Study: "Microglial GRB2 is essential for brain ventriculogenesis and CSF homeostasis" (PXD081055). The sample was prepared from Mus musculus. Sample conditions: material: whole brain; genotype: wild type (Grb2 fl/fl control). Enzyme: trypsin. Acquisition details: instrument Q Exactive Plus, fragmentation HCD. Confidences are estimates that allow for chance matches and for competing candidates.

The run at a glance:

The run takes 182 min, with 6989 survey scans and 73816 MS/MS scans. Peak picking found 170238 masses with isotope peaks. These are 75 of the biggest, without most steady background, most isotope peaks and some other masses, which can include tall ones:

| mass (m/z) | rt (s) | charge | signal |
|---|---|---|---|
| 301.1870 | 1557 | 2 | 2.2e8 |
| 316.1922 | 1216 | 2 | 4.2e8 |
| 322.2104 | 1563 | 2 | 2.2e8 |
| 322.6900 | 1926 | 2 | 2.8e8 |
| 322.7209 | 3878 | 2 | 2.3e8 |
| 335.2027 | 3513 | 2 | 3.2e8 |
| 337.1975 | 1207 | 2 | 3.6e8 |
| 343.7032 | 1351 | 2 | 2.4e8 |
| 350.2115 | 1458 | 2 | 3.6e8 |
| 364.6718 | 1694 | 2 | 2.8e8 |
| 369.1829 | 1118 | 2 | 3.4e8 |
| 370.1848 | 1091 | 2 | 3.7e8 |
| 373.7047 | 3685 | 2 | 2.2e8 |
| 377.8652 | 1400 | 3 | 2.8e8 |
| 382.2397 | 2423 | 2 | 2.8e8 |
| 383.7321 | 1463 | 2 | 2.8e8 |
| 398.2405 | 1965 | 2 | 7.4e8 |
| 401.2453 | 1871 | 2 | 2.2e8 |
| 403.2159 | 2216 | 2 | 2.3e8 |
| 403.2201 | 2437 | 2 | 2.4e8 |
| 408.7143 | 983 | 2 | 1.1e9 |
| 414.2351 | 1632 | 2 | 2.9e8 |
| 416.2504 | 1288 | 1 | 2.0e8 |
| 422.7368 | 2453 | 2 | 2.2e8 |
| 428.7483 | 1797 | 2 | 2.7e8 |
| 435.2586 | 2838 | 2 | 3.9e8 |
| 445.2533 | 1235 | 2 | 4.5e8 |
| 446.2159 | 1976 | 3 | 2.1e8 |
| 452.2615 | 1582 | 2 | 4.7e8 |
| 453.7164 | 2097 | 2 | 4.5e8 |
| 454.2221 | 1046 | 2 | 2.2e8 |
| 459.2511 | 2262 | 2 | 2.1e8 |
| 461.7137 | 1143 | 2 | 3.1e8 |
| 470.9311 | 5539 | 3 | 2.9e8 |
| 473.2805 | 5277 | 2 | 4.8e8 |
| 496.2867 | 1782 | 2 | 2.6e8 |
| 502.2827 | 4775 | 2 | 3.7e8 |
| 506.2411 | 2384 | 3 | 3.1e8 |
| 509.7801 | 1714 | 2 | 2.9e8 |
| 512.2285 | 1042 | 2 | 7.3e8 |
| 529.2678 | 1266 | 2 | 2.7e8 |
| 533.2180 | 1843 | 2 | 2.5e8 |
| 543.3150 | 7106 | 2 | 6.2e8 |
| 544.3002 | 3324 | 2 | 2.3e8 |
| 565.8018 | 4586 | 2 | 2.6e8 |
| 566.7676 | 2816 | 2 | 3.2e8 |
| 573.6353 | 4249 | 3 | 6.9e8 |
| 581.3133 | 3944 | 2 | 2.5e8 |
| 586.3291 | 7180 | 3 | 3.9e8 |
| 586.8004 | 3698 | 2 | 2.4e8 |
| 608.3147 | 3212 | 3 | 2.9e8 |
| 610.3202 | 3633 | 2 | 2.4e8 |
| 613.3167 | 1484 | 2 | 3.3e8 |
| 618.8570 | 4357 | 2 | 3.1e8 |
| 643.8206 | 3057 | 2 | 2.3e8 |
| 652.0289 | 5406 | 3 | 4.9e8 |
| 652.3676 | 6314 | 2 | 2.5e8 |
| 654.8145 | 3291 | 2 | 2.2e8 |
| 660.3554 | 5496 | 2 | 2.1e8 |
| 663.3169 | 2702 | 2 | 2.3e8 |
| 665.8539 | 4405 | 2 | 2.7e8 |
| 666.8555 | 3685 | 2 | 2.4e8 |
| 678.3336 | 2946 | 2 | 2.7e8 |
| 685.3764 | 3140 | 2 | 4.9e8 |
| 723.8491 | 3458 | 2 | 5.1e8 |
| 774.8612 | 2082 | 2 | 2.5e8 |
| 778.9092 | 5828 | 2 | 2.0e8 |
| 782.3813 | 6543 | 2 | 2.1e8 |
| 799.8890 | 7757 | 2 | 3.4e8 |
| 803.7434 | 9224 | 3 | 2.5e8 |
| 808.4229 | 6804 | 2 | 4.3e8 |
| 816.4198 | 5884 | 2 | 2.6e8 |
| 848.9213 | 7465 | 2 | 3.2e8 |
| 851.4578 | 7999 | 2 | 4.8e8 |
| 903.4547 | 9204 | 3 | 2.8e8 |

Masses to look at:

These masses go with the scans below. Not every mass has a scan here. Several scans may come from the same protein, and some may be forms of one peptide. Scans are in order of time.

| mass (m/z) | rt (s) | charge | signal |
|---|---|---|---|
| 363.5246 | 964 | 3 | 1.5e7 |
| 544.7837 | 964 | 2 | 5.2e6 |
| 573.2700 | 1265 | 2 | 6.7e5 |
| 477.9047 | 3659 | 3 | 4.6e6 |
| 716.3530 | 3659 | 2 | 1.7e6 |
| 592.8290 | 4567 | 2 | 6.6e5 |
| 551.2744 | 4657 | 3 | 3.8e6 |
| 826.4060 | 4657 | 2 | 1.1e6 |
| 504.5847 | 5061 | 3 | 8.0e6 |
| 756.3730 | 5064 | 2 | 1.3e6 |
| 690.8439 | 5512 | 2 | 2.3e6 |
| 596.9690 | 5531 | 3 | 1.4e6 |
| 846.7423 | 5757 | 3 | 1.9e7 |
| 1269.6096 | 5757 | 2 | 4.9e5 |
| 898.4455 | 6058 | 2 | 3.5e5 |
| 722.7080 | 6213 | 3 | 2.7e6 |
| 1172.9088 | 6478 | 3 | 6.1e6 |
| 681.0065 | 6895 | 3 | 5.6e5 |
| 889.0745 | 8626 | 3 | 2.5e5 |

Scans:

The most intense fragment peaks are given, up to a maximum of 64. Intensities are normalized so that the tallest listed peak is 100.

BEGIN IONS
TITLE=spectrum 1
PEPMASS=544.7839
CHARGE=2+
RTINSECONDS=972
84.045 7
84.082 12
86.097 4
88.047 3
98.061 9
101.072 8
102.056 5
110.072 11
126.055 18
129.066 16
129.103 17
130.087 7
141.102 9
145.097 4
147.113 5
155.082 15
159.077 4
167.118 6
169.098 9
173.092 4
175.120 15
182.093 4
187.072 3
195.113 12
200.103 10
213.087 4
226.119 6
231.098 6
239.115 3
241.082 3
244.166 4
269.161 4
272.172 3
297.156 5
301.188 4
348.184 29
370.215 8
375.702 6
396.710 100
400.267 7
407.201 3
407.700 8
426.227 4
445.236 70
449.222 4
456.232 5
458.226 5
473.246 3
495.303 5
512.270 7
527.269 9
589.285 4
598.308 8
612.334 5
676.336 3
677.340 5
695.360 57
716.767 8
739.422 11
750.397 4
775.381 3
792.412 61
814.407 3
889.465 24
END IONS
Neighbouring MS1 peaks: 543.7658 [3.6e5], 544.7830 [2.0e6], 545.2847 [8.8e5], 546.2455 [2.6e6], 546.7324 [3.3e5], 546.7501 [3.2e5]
Interpreted peaks: 175.120 y1; 456.232 y4; 527.269 y5; 598.308 y6; 695.360 y7; 348.184 y7++; 792.412 y8; 396.710 y8++; 889.465 y9; 445.236 y9++; 129.066 b2; 200.103 b3; 297.156 b4; 775.381 y8-NH3; 182.093 b3-H2O; 473.246 b6-H2O; 101.072 a2; 269.161 a4; 141.102 int AP-CO; 159.077 int AS; 167.118 int PP-CO; 169.098 int AP; 195.113 int PP; 110.072 H immonium
Match: GAAPPPAASGHR (prob. 99%)
Protein: Microtubule-associated protein 1A (Map1a, Q9QYR6)

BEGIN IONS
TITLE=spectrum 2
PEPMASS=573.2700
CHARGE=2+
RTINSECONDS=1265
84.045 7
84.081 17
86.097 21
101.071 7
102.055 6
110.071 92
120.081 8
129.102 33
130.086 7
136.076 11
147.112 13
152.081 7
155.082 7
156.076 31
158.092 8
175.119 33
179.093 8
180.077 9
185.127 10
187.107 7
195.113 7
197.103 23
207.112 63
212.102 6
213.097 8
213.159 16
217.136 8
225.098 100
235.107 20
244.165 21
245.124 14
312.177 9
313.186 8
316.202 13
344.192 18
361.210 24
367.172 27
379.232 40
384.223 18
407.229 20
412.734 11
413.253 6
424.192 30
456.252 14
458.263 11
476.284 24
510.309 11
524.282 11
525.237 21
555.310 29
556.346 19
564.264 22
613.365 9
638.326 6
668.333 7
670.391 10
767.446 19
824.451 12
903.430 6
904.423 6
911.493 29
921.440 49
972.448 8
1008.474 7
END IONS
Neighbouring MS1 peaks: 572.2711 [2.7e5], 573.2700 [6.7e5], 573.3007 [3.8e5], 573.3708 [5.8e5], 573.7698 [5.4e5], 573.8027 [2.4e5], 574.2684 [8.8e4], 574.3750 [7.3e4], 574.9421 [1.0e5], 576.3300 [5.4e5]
Interpreted peaks: 156.076 y1; 213.097 y2; 367.172 y4; 424.192 y5; 525.237 y6; 638.326 y7; 921.440 y10; 1008.474 y11; 225.098 b2; 903.430 y10-H2O; 972.448 b11-H2O; 197.103 a2; 564.264 parent-H2O++; 212.102 int GPG; 84.045 E-H2O immonium; 86.097 L/I immonium; 102.055 E immonium; 110.071 H immonium
Match: HSPGEITGPGGH (prob. 99%)
Protein: Microtubule-associated protein 1A (Map1a, Q9QYR6)

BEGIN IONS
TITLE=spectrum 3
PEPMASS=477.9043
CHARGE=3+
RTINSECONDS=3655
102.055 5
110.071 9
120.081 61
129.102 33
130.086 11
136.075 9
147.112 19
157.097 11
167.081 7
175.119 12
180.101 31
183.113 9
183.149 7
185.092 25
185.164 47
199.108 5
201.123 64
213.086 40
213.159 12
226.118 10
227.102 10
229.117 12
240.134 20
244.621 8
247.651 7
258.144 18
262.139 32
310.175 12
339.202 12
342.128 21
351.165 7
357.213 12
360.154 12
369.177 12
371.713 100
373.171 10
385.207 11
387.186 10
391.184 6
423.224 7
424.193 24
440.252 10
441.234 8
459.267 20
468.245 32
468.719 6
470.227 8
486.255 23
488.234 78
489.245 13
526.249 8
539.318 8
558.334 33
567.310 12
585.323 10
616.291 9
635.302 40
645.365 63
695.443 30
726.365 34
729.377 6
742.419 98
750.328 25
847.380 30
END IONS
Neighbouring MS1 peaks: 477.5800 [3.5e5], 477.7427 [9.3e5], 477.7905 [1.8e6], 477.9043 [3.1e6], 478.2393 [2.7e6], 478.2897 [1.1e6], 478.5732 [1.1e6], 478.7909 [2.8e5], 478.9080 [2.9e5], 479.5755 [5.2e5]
Interpreted peaks: 147.112 y1; 262.139 y2; 391.184 y3; 488.234 y4; 244.621 y4++; 635.302 y5; 750.328 y6; 847.380 y7; 424.193 y7++; 258.144 b2; 387.186 b3; 486.255 b4; 585.323 b5; 129.102 y1-H2O; 130.086 y1-NH3; 373.171 y3-H2O; 470.227 y4-H2O; 240.134 b2-H2O; 369.177 b3-H2O; 185.092 b3-H2O++; 468.245 b4-H2O; 567.310 b5-H2O; 102.055 a1; 339.202 int KEV-H2O; 342.128 int PED; 357.213 int KEV; 360.154 int PDF; 120.081 F immonium
Match: EKEVVPDFPEDK (prob. 99%)
Protein: Microtubule-associated protein 1A (Map1a, Q9QYR6)

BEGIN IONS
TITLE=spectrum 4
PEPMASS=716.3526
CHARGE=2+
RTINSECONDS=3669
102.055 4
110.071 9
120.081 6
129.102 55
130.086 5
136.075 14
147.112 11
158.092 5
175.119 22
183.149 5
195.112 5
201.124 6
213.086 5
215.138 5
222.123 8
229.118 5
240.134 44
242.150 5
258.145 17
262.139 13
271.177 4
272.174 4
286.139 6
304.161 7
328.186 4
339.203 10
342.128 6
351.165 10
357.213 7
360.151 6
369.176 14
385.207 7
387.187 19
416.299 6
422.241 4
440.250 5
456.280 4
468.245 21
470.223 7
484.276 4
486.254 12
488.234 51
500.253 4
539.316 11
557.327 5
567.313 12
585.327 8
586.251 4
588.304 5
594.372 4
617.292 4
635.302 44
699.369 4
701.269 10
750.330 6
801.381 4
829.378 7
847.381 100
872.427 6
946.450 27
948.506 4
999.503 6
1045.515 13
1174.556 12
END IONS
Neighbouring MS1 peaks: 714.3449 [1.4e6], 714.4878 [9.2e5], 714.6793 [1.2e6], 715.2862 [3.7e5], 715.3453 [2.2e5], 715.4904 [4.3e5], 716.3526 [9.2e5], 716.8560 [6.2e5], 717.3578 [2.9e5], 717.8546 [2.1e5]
Same neutral mass as scan 3, in a different charge state and at about the same time. The peaks in common include scan 3's b4, b5, y1, y2, y4, y5, y6 and y7.
Interpreted peaks: 147.112 y1; 262.139 y2; 488.234 y4; 635.302 y5; 750.330 y6; 847.381 y7; 946.450 y8; 1045.515 y9; 1174.556 y10; 258.145 b2; 387.187 b3; 486.254 b4; 585.327 b5; 129.102 y1-H2O; 130.086 y1-NH3; 470.223 y4-H2O; 617.292 y5-H2O; 829.378 y7-H2O; 240.134 b2-H2O; 369.176 b3-H2O; 468.245 b4-H2O; 567.313 b5-H2O; 102.055 a1; 557.327 a5; 201.124 int EV-CO; 213.086 int PD; 229.118 int EV; 328.186 int EVV; 339.203 int KEV-H2O; 342.128 int PED; 357.213 int KEV; 456.280 int KEVV; 586.251 int PDFPE; 120.081 F immonium
Match: EKEVVPDFPEDK (prob. 99%)
Protein: Microtubule-associated protein 1A (Map1a, Q9QYR6)

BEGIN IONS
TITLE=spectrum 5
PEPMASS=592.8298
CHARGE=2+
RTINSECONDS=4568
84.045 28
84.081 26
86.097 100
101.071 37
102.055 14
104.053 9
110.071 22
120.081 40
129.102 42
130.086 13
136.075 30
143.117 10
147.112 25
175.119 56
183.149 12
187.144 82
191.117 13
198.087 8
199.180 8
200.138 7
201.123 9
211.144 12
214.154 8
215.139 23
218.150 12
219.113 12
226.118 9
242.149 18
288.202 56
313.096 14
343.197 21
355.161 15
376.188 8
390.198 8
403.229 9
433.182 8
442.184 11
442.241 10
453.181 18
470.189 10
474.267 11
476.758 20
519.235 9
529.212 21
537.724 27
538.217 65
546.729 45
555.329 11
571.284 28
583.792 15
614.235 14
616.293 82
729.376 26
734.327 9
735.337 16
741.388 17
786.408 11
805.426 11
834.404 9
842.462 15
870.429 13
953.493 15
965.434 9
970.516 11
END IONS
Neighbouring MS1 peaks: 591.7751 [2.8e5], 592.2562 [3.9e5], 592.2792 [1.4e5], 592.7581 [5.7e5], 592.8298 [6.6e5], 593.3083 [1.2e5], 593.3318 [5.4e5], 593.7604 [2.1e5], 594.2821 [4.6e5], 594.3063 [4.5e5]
Interpreted peaks: 147.112 y1; 390.198 y3; 519.235 y4; 616.293 y5; 729.376 y6; 842.462 y7; 970.516 y8; 215.139 b2; 343.197 b3; 129.102 y1-H2O; 130.086 y1-NH3; 953.493 y8-NH3; 476.758 y8-H2O++; 187.144 a2; 355.161 int PEQ; 470.189 int PEQD; 84.045 E-H2O immonium; 84.081 K-NH3 immonium; 86.097 L/I immonium; 101.071 Q immonium; 102.055 E immonium
Match: TIQLLPEQDK (prob. 99%)
Protein: Microtubule-associated protein 1A (Map1a, Q9QYR6)

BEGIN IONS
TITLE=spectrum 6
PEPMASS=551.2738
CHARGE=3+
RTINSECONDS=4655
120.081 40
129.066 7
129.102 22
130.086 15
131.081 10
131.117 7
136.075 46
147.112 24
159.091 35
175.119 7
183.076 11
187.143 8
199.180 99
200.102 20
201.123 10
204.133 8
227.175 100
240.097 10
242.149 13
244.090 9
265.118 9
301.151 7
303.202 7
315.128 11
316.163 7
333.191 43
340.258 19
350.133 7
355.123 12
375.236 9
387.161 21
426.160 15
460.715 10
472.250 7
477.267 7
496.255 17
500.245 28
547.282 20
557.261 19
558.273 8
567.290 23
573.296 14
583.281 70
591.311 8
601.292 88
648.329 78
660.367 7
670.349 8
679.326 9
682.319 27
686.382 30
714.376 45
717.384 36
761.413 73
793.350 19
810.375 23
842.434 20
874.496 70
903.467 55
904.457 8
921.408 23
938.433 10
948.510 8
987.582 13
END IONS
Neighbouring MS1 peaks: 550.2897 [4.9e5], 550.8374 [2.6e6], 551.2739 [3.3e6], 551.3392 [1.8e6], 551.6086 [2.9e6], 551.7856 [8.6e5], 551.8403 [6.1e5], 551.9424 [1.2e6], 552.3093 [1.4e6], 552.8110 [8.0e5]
Interpreted peaks: 147.112 y1; 333.191 y2; 496.255 y3; 567.290 y4; 682.319 y5; 810.375 y6; 938.433 y7; 387.161 b3; 500.245 b4; 601.292 b5; 301.151 b5++; 714.376 b6; 842.434 b7; 129.102 y1-H2O; 130.086 y1-NH3; 316.163 y2-NH3; 793.350 y6-NH3; 921.408 y7-NH3; 460.715 y7-H2O++; 583.281 b5-H2O; 472.250 a4; 573.296 a5; 686.382 a6; 315.128 int QDA; 350.133 int DAY; 136.075 Y immonium; 159.091 W immonium
Match: DRDITLQQDAYWK (prob. 99%)
Protein: Microtubule-associated protein 1A (Map1a, Q9QYR6)
Probably co-isolated: LLIIGNSSVGK (2+), giving 204.133 y2; 227.175 b2; 303.202 y3; 340.258 b3; 477.267 y5; 591.311 y6; 648.329 y7; 761.413 y8; 874.496 y9; 987.582 y10

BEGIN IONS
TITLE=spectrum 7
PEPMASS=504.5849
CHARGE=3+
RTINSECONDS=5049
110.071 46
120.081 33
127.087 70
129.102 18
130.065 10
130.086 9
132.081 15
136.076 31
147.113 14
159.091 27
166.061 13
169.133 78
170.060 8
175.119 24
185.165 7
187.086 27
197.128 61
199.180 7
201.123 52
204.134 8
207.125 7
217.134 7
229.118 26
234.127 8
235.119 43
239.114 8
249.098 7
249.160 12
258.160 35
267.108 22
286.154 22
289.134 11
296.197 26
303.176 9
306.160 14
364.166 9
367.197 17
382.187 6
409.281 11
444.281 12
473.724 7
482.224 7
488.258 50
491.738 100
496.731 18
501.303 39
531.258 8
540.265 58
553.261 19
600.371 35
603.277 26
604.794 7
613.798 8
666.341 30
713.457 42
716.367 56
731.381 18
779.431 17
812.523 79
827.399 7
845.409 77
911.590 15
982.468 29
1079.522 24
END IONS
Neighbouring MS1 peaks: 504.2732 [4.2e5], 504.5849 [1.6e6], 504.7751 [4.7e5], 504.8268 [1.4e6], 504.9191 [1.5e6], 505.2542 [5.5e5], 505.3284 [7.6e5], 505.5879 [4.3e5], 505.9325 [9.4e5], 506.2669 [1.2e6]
Interpreted peaks: 175.119 y1; 303.176 y3; 488.258 y5; 716.367 y7; 845.409 y8; 982.468 y9; 491.738 y9++; 1079.522 y10; 540.265 y10++; 613.798 y11++; 286.154 b2; 827.399 y8-H2O; 531.258 y10-H2O++; 604.794 y11-H2O++; 258.160 a2; 382.187 int FPH; 110.071 H immonium; 120.081 F immonium; 159.091 W immonium
Match: VWFPHELDGQGAR (prob. 98%)
Protein: Microtubule-associated protein 1A (Map1a, Q9QYR6)

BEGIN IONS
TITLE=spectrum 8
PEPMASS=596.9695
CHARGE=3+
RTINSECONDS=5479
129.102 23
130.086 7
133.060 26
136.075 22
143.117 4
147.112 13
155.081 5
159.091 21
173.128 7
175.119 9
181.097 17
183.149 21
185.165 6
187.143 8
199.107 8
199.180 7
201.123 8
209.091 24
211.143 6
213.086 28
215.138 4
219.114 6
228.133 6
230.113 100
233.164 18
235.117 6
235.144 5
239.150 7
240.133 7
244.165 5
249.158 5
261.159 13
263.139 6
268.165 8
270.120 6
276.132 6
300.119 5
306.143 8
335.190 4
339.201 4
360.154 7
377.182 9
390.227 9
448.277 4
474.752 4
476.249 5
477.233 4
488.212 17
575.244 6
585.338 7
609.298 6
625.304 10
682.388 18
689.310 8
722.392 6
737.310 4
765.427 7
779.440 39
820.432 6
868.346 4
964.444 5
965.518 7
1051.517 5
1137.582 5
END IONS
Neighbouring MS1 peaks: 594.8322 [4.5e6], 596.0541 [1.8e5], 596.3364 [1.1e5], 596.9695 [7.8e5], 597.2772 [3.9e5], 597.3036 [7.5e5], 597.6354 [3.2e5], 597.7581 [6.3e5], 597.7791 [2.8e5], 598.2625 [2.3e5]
Interpreted peaks: 147.112 y1; 335.190 y3; 448.277 y4; 585.338 y5; 682.388 y6; 779.440 y7; 390.227 y7++; 965.518 y8; 1137.582 y10; 129.102 y1-H2O; 130.086 y1-NH3; 474.752 y8-NH3++; 209.091 b2-H2O; 306.143 b3-H2O; 476.249 b5-H2O; 199.107 a2; 268.165 int PLG; 339.201 int PLGA; 159.091 W immonium
Match: EPPLGASGDWPPHLSTK (prob. 99%)
Protein: Microtubule-associated protein 1A (Map1a, Q9QYR6)

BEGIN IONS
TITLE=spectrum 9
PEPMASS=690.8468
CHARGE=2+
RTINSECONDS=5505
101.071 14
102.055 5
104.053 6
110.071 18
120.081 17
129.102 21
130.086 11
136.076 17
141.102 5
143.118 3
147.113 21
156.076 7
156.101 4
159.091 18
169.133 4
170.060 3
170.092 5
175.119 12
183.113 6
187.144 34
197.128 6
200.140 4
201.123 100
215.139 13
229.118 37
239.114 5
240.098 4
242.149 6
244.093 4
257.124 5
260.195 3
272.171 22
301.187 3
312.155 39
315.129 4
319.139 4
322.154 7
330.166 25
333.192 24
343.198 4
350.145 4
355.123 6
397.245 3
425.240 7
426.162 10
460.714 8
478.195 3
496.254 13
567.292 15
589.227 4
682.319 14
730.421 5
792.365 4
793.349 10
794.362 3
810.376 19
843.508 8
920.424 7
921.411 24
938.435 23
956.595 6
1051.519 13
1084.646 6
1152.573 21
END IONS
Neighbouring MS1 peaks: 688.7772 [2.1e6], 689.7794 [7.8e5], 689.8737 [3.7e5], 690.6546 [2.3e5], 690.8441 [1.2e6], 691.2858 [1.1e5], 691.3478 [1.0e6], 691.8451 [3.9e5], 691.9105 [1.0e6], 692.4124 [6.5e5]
Relative to scan 6, this peptide measures about 271.12 Da lighter. Shared peaks include scan 6's y1, y2, y3, y4, y5, y6 and y7. Moved by the same mass: that scan's b4 to 229.118 (b2 here), b5 to 330.166 (b3 here).
Interpreted peaks: 147.113 y1; 333.192 y2; 496.254 y3; 567.292 y4; 682.319 y5; 810.376 y6; 938.435 y7; 1051.519 y8; 1152.573 y9; 229.118 b2; 330.166 b3; 129.102 y1-H2O; 130.086 y1-NH3; 792.365 y6-H2O; 793.349 y6-NH3; 920.424 y7-H2O; 921.411 y7-NH3; 460.714 y7-H2O++; 312.155 b3-H2O; 425.240 b4-H2O; 201.123 a2; 187.144 int IT-CO; 197.128 int IT-H2O; 215.139 int IT; 242.149 int LQ; 244.093 int QD; 257.124 int QQ; 315.129 int QDA; 343.198 int TLQ; 478.195 int QDAY; 101.071 Q immonium; 136.076 Y immonium; 159.091 W immonium
Match: DITLQQDAYWK (prob. 99%)
Protein: Microtubule-associated protein 1A (Map1a, Q9QYR6)

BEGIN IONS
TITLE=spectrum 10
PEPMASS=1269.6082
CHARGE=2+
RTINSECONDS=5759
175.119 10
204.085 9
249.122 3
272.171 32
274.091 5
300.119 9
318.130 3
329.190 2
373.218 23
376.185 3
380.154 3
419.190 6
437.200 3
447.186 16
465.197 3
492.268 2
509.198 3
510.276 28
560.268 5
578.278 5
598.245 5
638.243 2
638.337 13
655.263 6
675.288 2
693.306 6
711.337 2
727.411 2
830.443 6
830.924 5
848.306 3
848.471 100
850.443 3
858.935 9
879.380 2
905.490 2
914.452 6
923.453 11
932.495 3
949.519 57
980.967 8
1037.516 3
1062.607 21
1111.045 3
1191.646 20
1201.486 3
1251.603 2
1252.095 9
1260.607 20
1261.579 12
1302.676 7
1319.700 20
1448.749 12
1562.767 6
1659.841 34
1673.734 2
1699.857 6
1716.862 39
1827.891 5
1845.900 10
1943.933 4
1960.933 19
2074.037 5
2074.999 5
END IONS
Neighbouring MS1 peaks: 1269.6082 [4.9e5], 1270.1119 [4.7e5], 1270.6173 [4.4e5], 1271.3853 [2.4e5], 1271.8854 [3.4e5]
Interpreted peaks: 175.119 y1; 272.171 y2; 373.218 y3; 510.276 y4; 638.337 y5; 848.471 y7; 949.519 y8; 1062.607 y9; 1191.646 y10; 1319.700 y11; 1448.749 y12; 1659.841 y14; 1716.862 y15; 858.935 y15++; 1845.900 y16; 923.453 y16++; 1960.933 y17; 980.967 y17++; 1037.516 y18++; 1111.045 y19++; 318.130 b3; 465.197 b4; 578.278 b5; 693.306 b6; 879.380 b8; 492.268 y4-H2O; 932.495 y8-NH3; 1302.676 y11-NH3; 1827.891 y16-H2O; 914.452 y16-H2O++; 300.119 b3-H2O; 447.186 b4-H2O; 560.268 b5-H2O; 1201.486 b11-H2O; 437.200 a4; 1260.607 parent-H2O++; 249.122 int TF; 376.185 int FLD; 598.245 int PNEQE
Match: ESTFLDEGPNEQEITPLQHTPR (prob. 99%)
Protein: Microtubule-associated protein 1A (Map1a, Q9QYR6)

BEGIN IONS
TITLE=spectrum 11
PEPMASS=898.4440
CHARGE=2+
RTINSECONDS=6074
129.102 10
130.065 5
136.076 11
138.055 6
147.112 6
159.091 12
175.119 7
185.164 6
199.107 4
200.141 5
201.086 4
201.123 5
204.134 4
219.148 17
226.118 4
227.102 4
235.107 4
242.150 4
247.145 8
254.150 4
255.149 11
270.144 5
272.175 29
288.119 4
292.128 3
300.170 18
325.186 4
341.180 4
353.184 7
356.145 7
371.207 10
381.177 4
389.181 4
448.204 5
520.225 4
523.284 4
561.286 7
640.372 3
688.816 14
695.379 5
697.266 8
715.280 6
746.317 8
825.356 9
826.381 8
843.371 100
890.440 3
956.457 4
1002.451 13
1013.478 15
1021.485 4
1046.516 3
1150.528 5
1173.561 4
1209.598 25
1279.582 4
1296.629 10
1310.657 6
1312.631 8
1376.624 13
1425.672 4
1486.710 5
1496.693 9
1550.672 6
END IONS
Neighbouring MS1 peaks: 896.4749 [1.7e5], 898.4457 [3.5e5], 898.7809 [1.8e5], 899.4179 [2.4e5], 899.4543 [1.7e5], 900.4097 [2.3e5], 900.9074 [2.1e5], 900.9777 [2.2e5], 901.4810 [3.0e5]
Interpreted peaks: 147.112 y1; 520.225 y4; 746.317 y6; 843.371 y7; 956.457 y8; 1013.478 y9; 1209.598 y11; 1296.629 y12; 1425.672 y13; 300.170 b2; 371.207 b3; 129.102 y1-H2O; 825.356 y7-H2O; 272.175 a2; 199.107 int PE-CO; 201.086 int AE; 227.102 int PE; 254.150 int PVG; 288.119 int AES; 341.180 int SPVG; 356.145 int PEE; 697.266 int PPEEED; 159.091 W immonium
Match: WLAESPVGLPPEEEDK (prob. 99%)
Protein: Microtubule-associated protein 1A (Map1a, Q9QYR6)

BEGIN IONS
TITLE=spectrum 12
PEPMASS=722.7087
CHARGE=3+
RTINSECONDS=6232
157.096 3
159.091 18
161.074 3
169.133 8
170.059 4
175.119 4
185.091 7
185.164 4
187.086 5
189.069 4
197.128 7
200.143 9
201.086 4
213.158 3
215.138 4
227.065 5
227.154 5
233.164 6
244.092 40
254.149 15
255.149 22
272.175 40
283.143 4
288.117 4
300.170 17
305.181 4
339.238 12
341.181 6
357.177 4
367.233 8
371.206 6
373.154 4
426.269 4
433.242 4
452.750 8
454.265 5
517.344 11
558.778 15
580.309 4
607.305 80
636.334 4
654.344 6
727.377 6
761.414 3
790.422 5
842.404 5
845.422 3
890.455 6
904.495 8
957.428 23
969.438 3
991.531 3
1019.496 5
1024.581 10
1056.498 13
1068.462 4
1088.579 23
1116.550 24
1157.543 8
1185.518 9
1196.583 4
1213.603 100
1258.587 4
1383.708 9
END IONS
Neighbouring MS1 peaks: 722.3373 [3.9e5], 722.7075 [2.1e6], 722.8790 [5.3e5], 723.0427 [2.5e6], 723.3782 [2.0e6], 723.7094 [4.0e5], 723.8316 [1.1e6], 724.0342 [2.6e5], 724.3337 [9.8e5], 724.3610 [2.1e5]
Compared with scan 11, the neutral mass is about 370.23 Da heavier. Shared peaks include scan 11's b2 and b3. Moved by the same mass: that scan's y1 to 517.344 (y4 here), y4 to 890.455 (y7 here), y6 to 1116.550 (y9 here), y7 to 1213.603 (y10 here), y9 to 1383.708 (y12 here).
Interpreted peaks: 175.119 y1; 517.344 y4; 761.414 y6; 890.455 y7; 1019.496 y8; 1116.550 y9; 558.778 y9++; 1213.603 y10; 607.305 y10++; 1383.708 y12; 790.422 y14++; 300.170 b2; 371.206 b3; 1196.583 y10-NH3; 272.175 a2; 157.096 int VG; 169.133 int PV-CO; 185.091 int SP; 197.128 int PV; 201.086 int AE; 215.138 int LT; 254.149 int PVG; 288.117 int AES; 341.181 int SPVG; 367.233 int PVGL; 159.091 W immonium
Match: WLAESPVGLPPEEEDKLTR (prob. 99%)
Protein: Microtubule-associated protein 1A (Map1a, Q9QYR6)

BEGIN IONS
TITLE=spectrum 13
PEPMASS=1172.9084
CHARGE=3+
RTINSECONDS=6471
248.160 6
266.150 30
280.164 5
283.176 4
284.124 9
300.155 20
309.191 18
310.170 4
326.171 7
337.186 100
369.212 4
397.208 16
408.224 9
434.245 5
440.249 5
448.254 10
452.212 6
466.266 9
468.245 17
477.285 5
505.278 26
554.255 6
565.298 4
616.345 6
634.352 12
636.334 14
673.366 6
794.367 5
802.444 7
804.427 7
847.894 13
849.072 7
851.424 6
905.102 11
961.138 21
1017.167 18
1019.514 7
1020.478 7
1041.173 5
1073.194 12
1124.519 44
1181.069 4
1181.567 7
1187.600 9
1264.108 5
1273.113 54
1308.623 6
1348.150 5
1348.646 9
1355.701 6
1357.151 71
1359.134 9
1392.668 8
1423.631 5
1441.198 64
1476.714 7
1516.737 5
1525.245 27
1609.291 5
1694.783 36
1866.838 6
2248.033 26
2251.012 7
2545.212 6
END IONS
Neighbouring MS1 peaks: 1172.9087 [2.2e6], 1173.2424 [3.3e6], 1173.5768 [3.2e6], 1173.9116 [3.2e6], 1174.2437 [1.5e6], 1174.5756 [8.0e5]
Interpreted peaks: 248.160 y2; 794.367 y7; 1020.478 y9; 1423.631 y12; 1694.783 y15; 847.894 y15++; 1866.838 y17; 2248.033 y21; 1124.519 y21++; 1181.069 y22++; 2545.212 y24; 1273.113 y24++; 1308.623 y25++; 1357.151 y26++; 1392.668 y27++; 1441.198 y28++; 1476.714 y29++; 1525.245 y30++; 1609.291 y32++; 1073.194 y32+++; 300.155 b3; 397.208 b4; 468.245 b5; 565.298 b6; 636.334 b7; 804.427 b9; 1264.108 y24-H2O++; 1348.150 y26-H2O++; 1348.646 y26-NH3++; 1516.737 y30-NH3++; 369.212 a4; 440.249 a5; 266.150 int PAP; 337.186 int APAP; 466.266 int PAPSL; 505.278 int PAPAPA; 554.255 int PGNLGD; 1181.567 y22++ iso1
Match: DLAPAPAPAPAPSLPGNLGDGTLSC(cam)RPEC(cam)SGELTK (prob. 99%)
Protein: Microtubule-associated protein 1A (Map1a, Q9QYR6)

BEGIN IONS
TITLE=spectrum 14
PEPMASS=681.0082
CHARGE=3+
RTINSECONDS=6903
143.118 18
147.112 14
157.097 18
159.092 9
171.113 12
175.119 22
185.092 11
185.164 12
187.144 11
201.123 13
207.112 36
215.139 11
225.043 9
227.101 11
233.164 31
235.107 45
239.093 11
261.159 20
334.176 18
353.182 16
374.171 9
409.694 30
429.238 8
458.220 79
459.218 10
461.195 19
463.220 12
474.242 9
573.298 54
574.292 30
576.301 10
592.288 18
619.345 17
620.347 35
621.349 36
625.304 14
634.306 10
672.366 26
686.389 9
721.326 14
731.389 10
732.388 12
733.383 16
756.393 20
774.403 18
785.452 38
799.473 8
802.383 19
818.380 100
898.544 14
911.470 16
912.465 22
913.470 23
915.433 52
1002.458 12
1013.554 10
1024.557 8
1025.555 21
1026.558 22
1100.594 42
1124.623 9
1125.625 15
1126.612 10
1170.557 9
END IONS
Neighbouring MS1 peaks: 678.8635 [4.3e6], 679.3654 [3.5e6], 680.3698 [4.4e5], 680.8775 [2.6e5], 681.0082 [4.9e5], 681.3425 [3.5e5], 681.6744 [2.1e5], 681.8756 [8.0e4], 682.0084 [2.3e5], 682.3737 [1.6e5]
Interpreted peaks: 175.119 y1; 592.288 y5; 721.326 y6; 818.380 y7; 409.694 y7++; 915.433 y8; 458.220 y8++; 1002.458 y9; 1170.557 y11; 634.306 y12++; 185.092 b2; 574.292 b5; 774.403 b7; 625.304 y12-H2O++; 756.393 b7-H2O; 157.097 a2; 353.182 int SPPA; 374.171 int PFE
Match: SPFEIISPPASPPEMTGQR (prob. 99%)
Protein: Microtubule-associated protein 1A (Map1a, Q9QYR6)

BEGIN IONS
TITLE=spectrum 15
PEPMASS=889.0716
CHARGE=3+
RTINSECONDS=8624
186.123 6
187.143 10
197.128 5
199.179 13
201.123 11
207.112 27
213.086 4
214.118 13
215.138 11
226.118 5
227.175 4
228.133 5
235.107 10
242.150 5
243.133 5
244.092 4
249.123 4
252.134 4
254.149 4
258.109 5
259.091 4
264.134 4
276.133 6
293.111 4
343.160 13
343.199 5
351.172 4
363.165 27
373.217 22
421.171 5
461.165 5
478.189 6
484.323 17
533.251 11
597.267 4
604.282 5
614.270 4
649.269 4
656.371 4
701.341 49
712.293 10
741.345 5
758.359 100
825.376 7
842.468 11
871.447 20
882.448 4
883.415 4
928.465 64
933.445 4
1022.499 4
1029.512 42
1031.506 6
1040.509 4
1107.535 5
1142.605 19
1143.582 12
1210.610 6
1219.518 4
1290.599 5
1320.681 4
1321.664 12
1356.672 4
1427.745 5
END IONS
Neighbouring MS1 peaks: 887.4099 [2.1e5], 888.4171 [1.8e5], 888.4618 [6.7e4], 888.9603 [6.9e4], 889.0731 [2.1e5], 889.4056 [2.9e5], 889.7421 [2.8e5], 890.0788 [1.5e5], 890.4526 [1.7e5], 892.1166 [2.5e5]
Interpreted peaks: 373.217 y3; 533.251 y4; 604.282 y5; 701.341 y6; 351.172 y6++; 758.359 y7; 871.447 y8; 928.465 y9; 1029.512 y10; 1142.605 y11; 235.107 b2; 363.165 b3; 597.267 b5; 712.293 b6; 825.376 b7; 741.345 y7-NH3; 1356.672 y13-CH4SO; 207.112 a2; 187.143 int LT-CO; 197.128 int LT-H2O; 215.138 int LT; 226.118 int GPA; 228.133 int GLG; 258.109 int EQ; 276.133 int FQ; 293.111 int YE; 421.171 int YEQ; 478.189 int QYAD
Match: SFQYADIYEQMM(ox)LTGLGPAC(cam)PTR (prob. 55%); else SFQYADIYEQM(ox)MLTGLGPAC(cam)PTR (prob. 45%)
Protein: Microtubule-associated protein 1A (Map1a, Q9QYR6)

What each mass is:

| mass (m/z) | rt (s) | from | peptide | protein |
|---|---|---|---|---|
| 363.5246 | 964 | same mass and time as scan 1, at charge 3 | GAAPPPAASGHR | Map1a |
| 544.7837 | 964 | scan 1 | GAAPPPAASGHR | Map1a |
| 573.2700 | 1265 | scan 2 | HSPGEITGPGGH | Map1a |
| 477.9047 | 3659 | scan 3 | EKEVVPDFPEDK | Map1a |
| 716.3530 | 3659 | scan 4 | EKEVVPDFPEDK | Map1a |
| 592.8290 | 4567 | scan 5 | TIQLLPEQDK | Map1a |
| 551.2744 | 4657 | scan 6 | DRDITLQQDAYWK | Map1a |
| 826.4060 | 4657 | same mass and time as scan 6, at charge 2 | DRDITLQQDAYWK | Map1a |
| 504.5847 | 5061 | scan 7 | VWFPHELDGQGAR | Map1a |
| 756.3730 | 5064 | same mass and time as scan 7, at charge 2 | VWFPHELDGQGAR | Map1a |
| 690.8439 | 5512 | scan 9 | DITLQQDAYWK | Map1a |
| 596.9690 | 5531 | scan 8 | EPPLGASGDWPPHLSTK | Map1a |
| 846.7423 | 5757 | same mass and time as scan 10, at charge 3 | ESTFLDEGPNEQEITPLQHTPR | Map1a |
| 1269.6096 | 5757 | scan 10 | ESTFLDEGPNEQEITPLQHTPR | Map1a |
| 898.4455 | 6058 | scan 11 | WLAESPVGLPPEEEDK | Map1a |
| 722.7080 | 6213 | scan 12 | WLAESPVGLPPEEEDKLTR | Map1a |
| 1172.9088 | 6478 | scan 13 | DLAPAPAPAPAPSLPGNLGDGTLSC(cam)RPEC(cam)SGELTK | Map1a |
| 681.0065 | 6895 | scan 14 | SPFEIISPPASPPEMTGQR | Map1a |
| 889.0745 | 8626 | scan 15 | SFQYADIYEQMM(ox)LTGLGPAC(cam)PTR (site uncertain) | Map1a |

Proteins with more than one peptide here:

- Scans 1, 2, 3, 4, 5, 6, 7, 8, 9, 10, 11, 12, 13, 14 and 15: 14 peptides of Microtubule-associated protein 1A (Map1a, Q9QYR6). These scans cover residues 510-521, 591-602, 1080-1089, 1288-1299, 1658-1670, 1678-1690, 1698-1719, 1743-1780, 1935-1974 and 2289-2323 of its 2776 residues.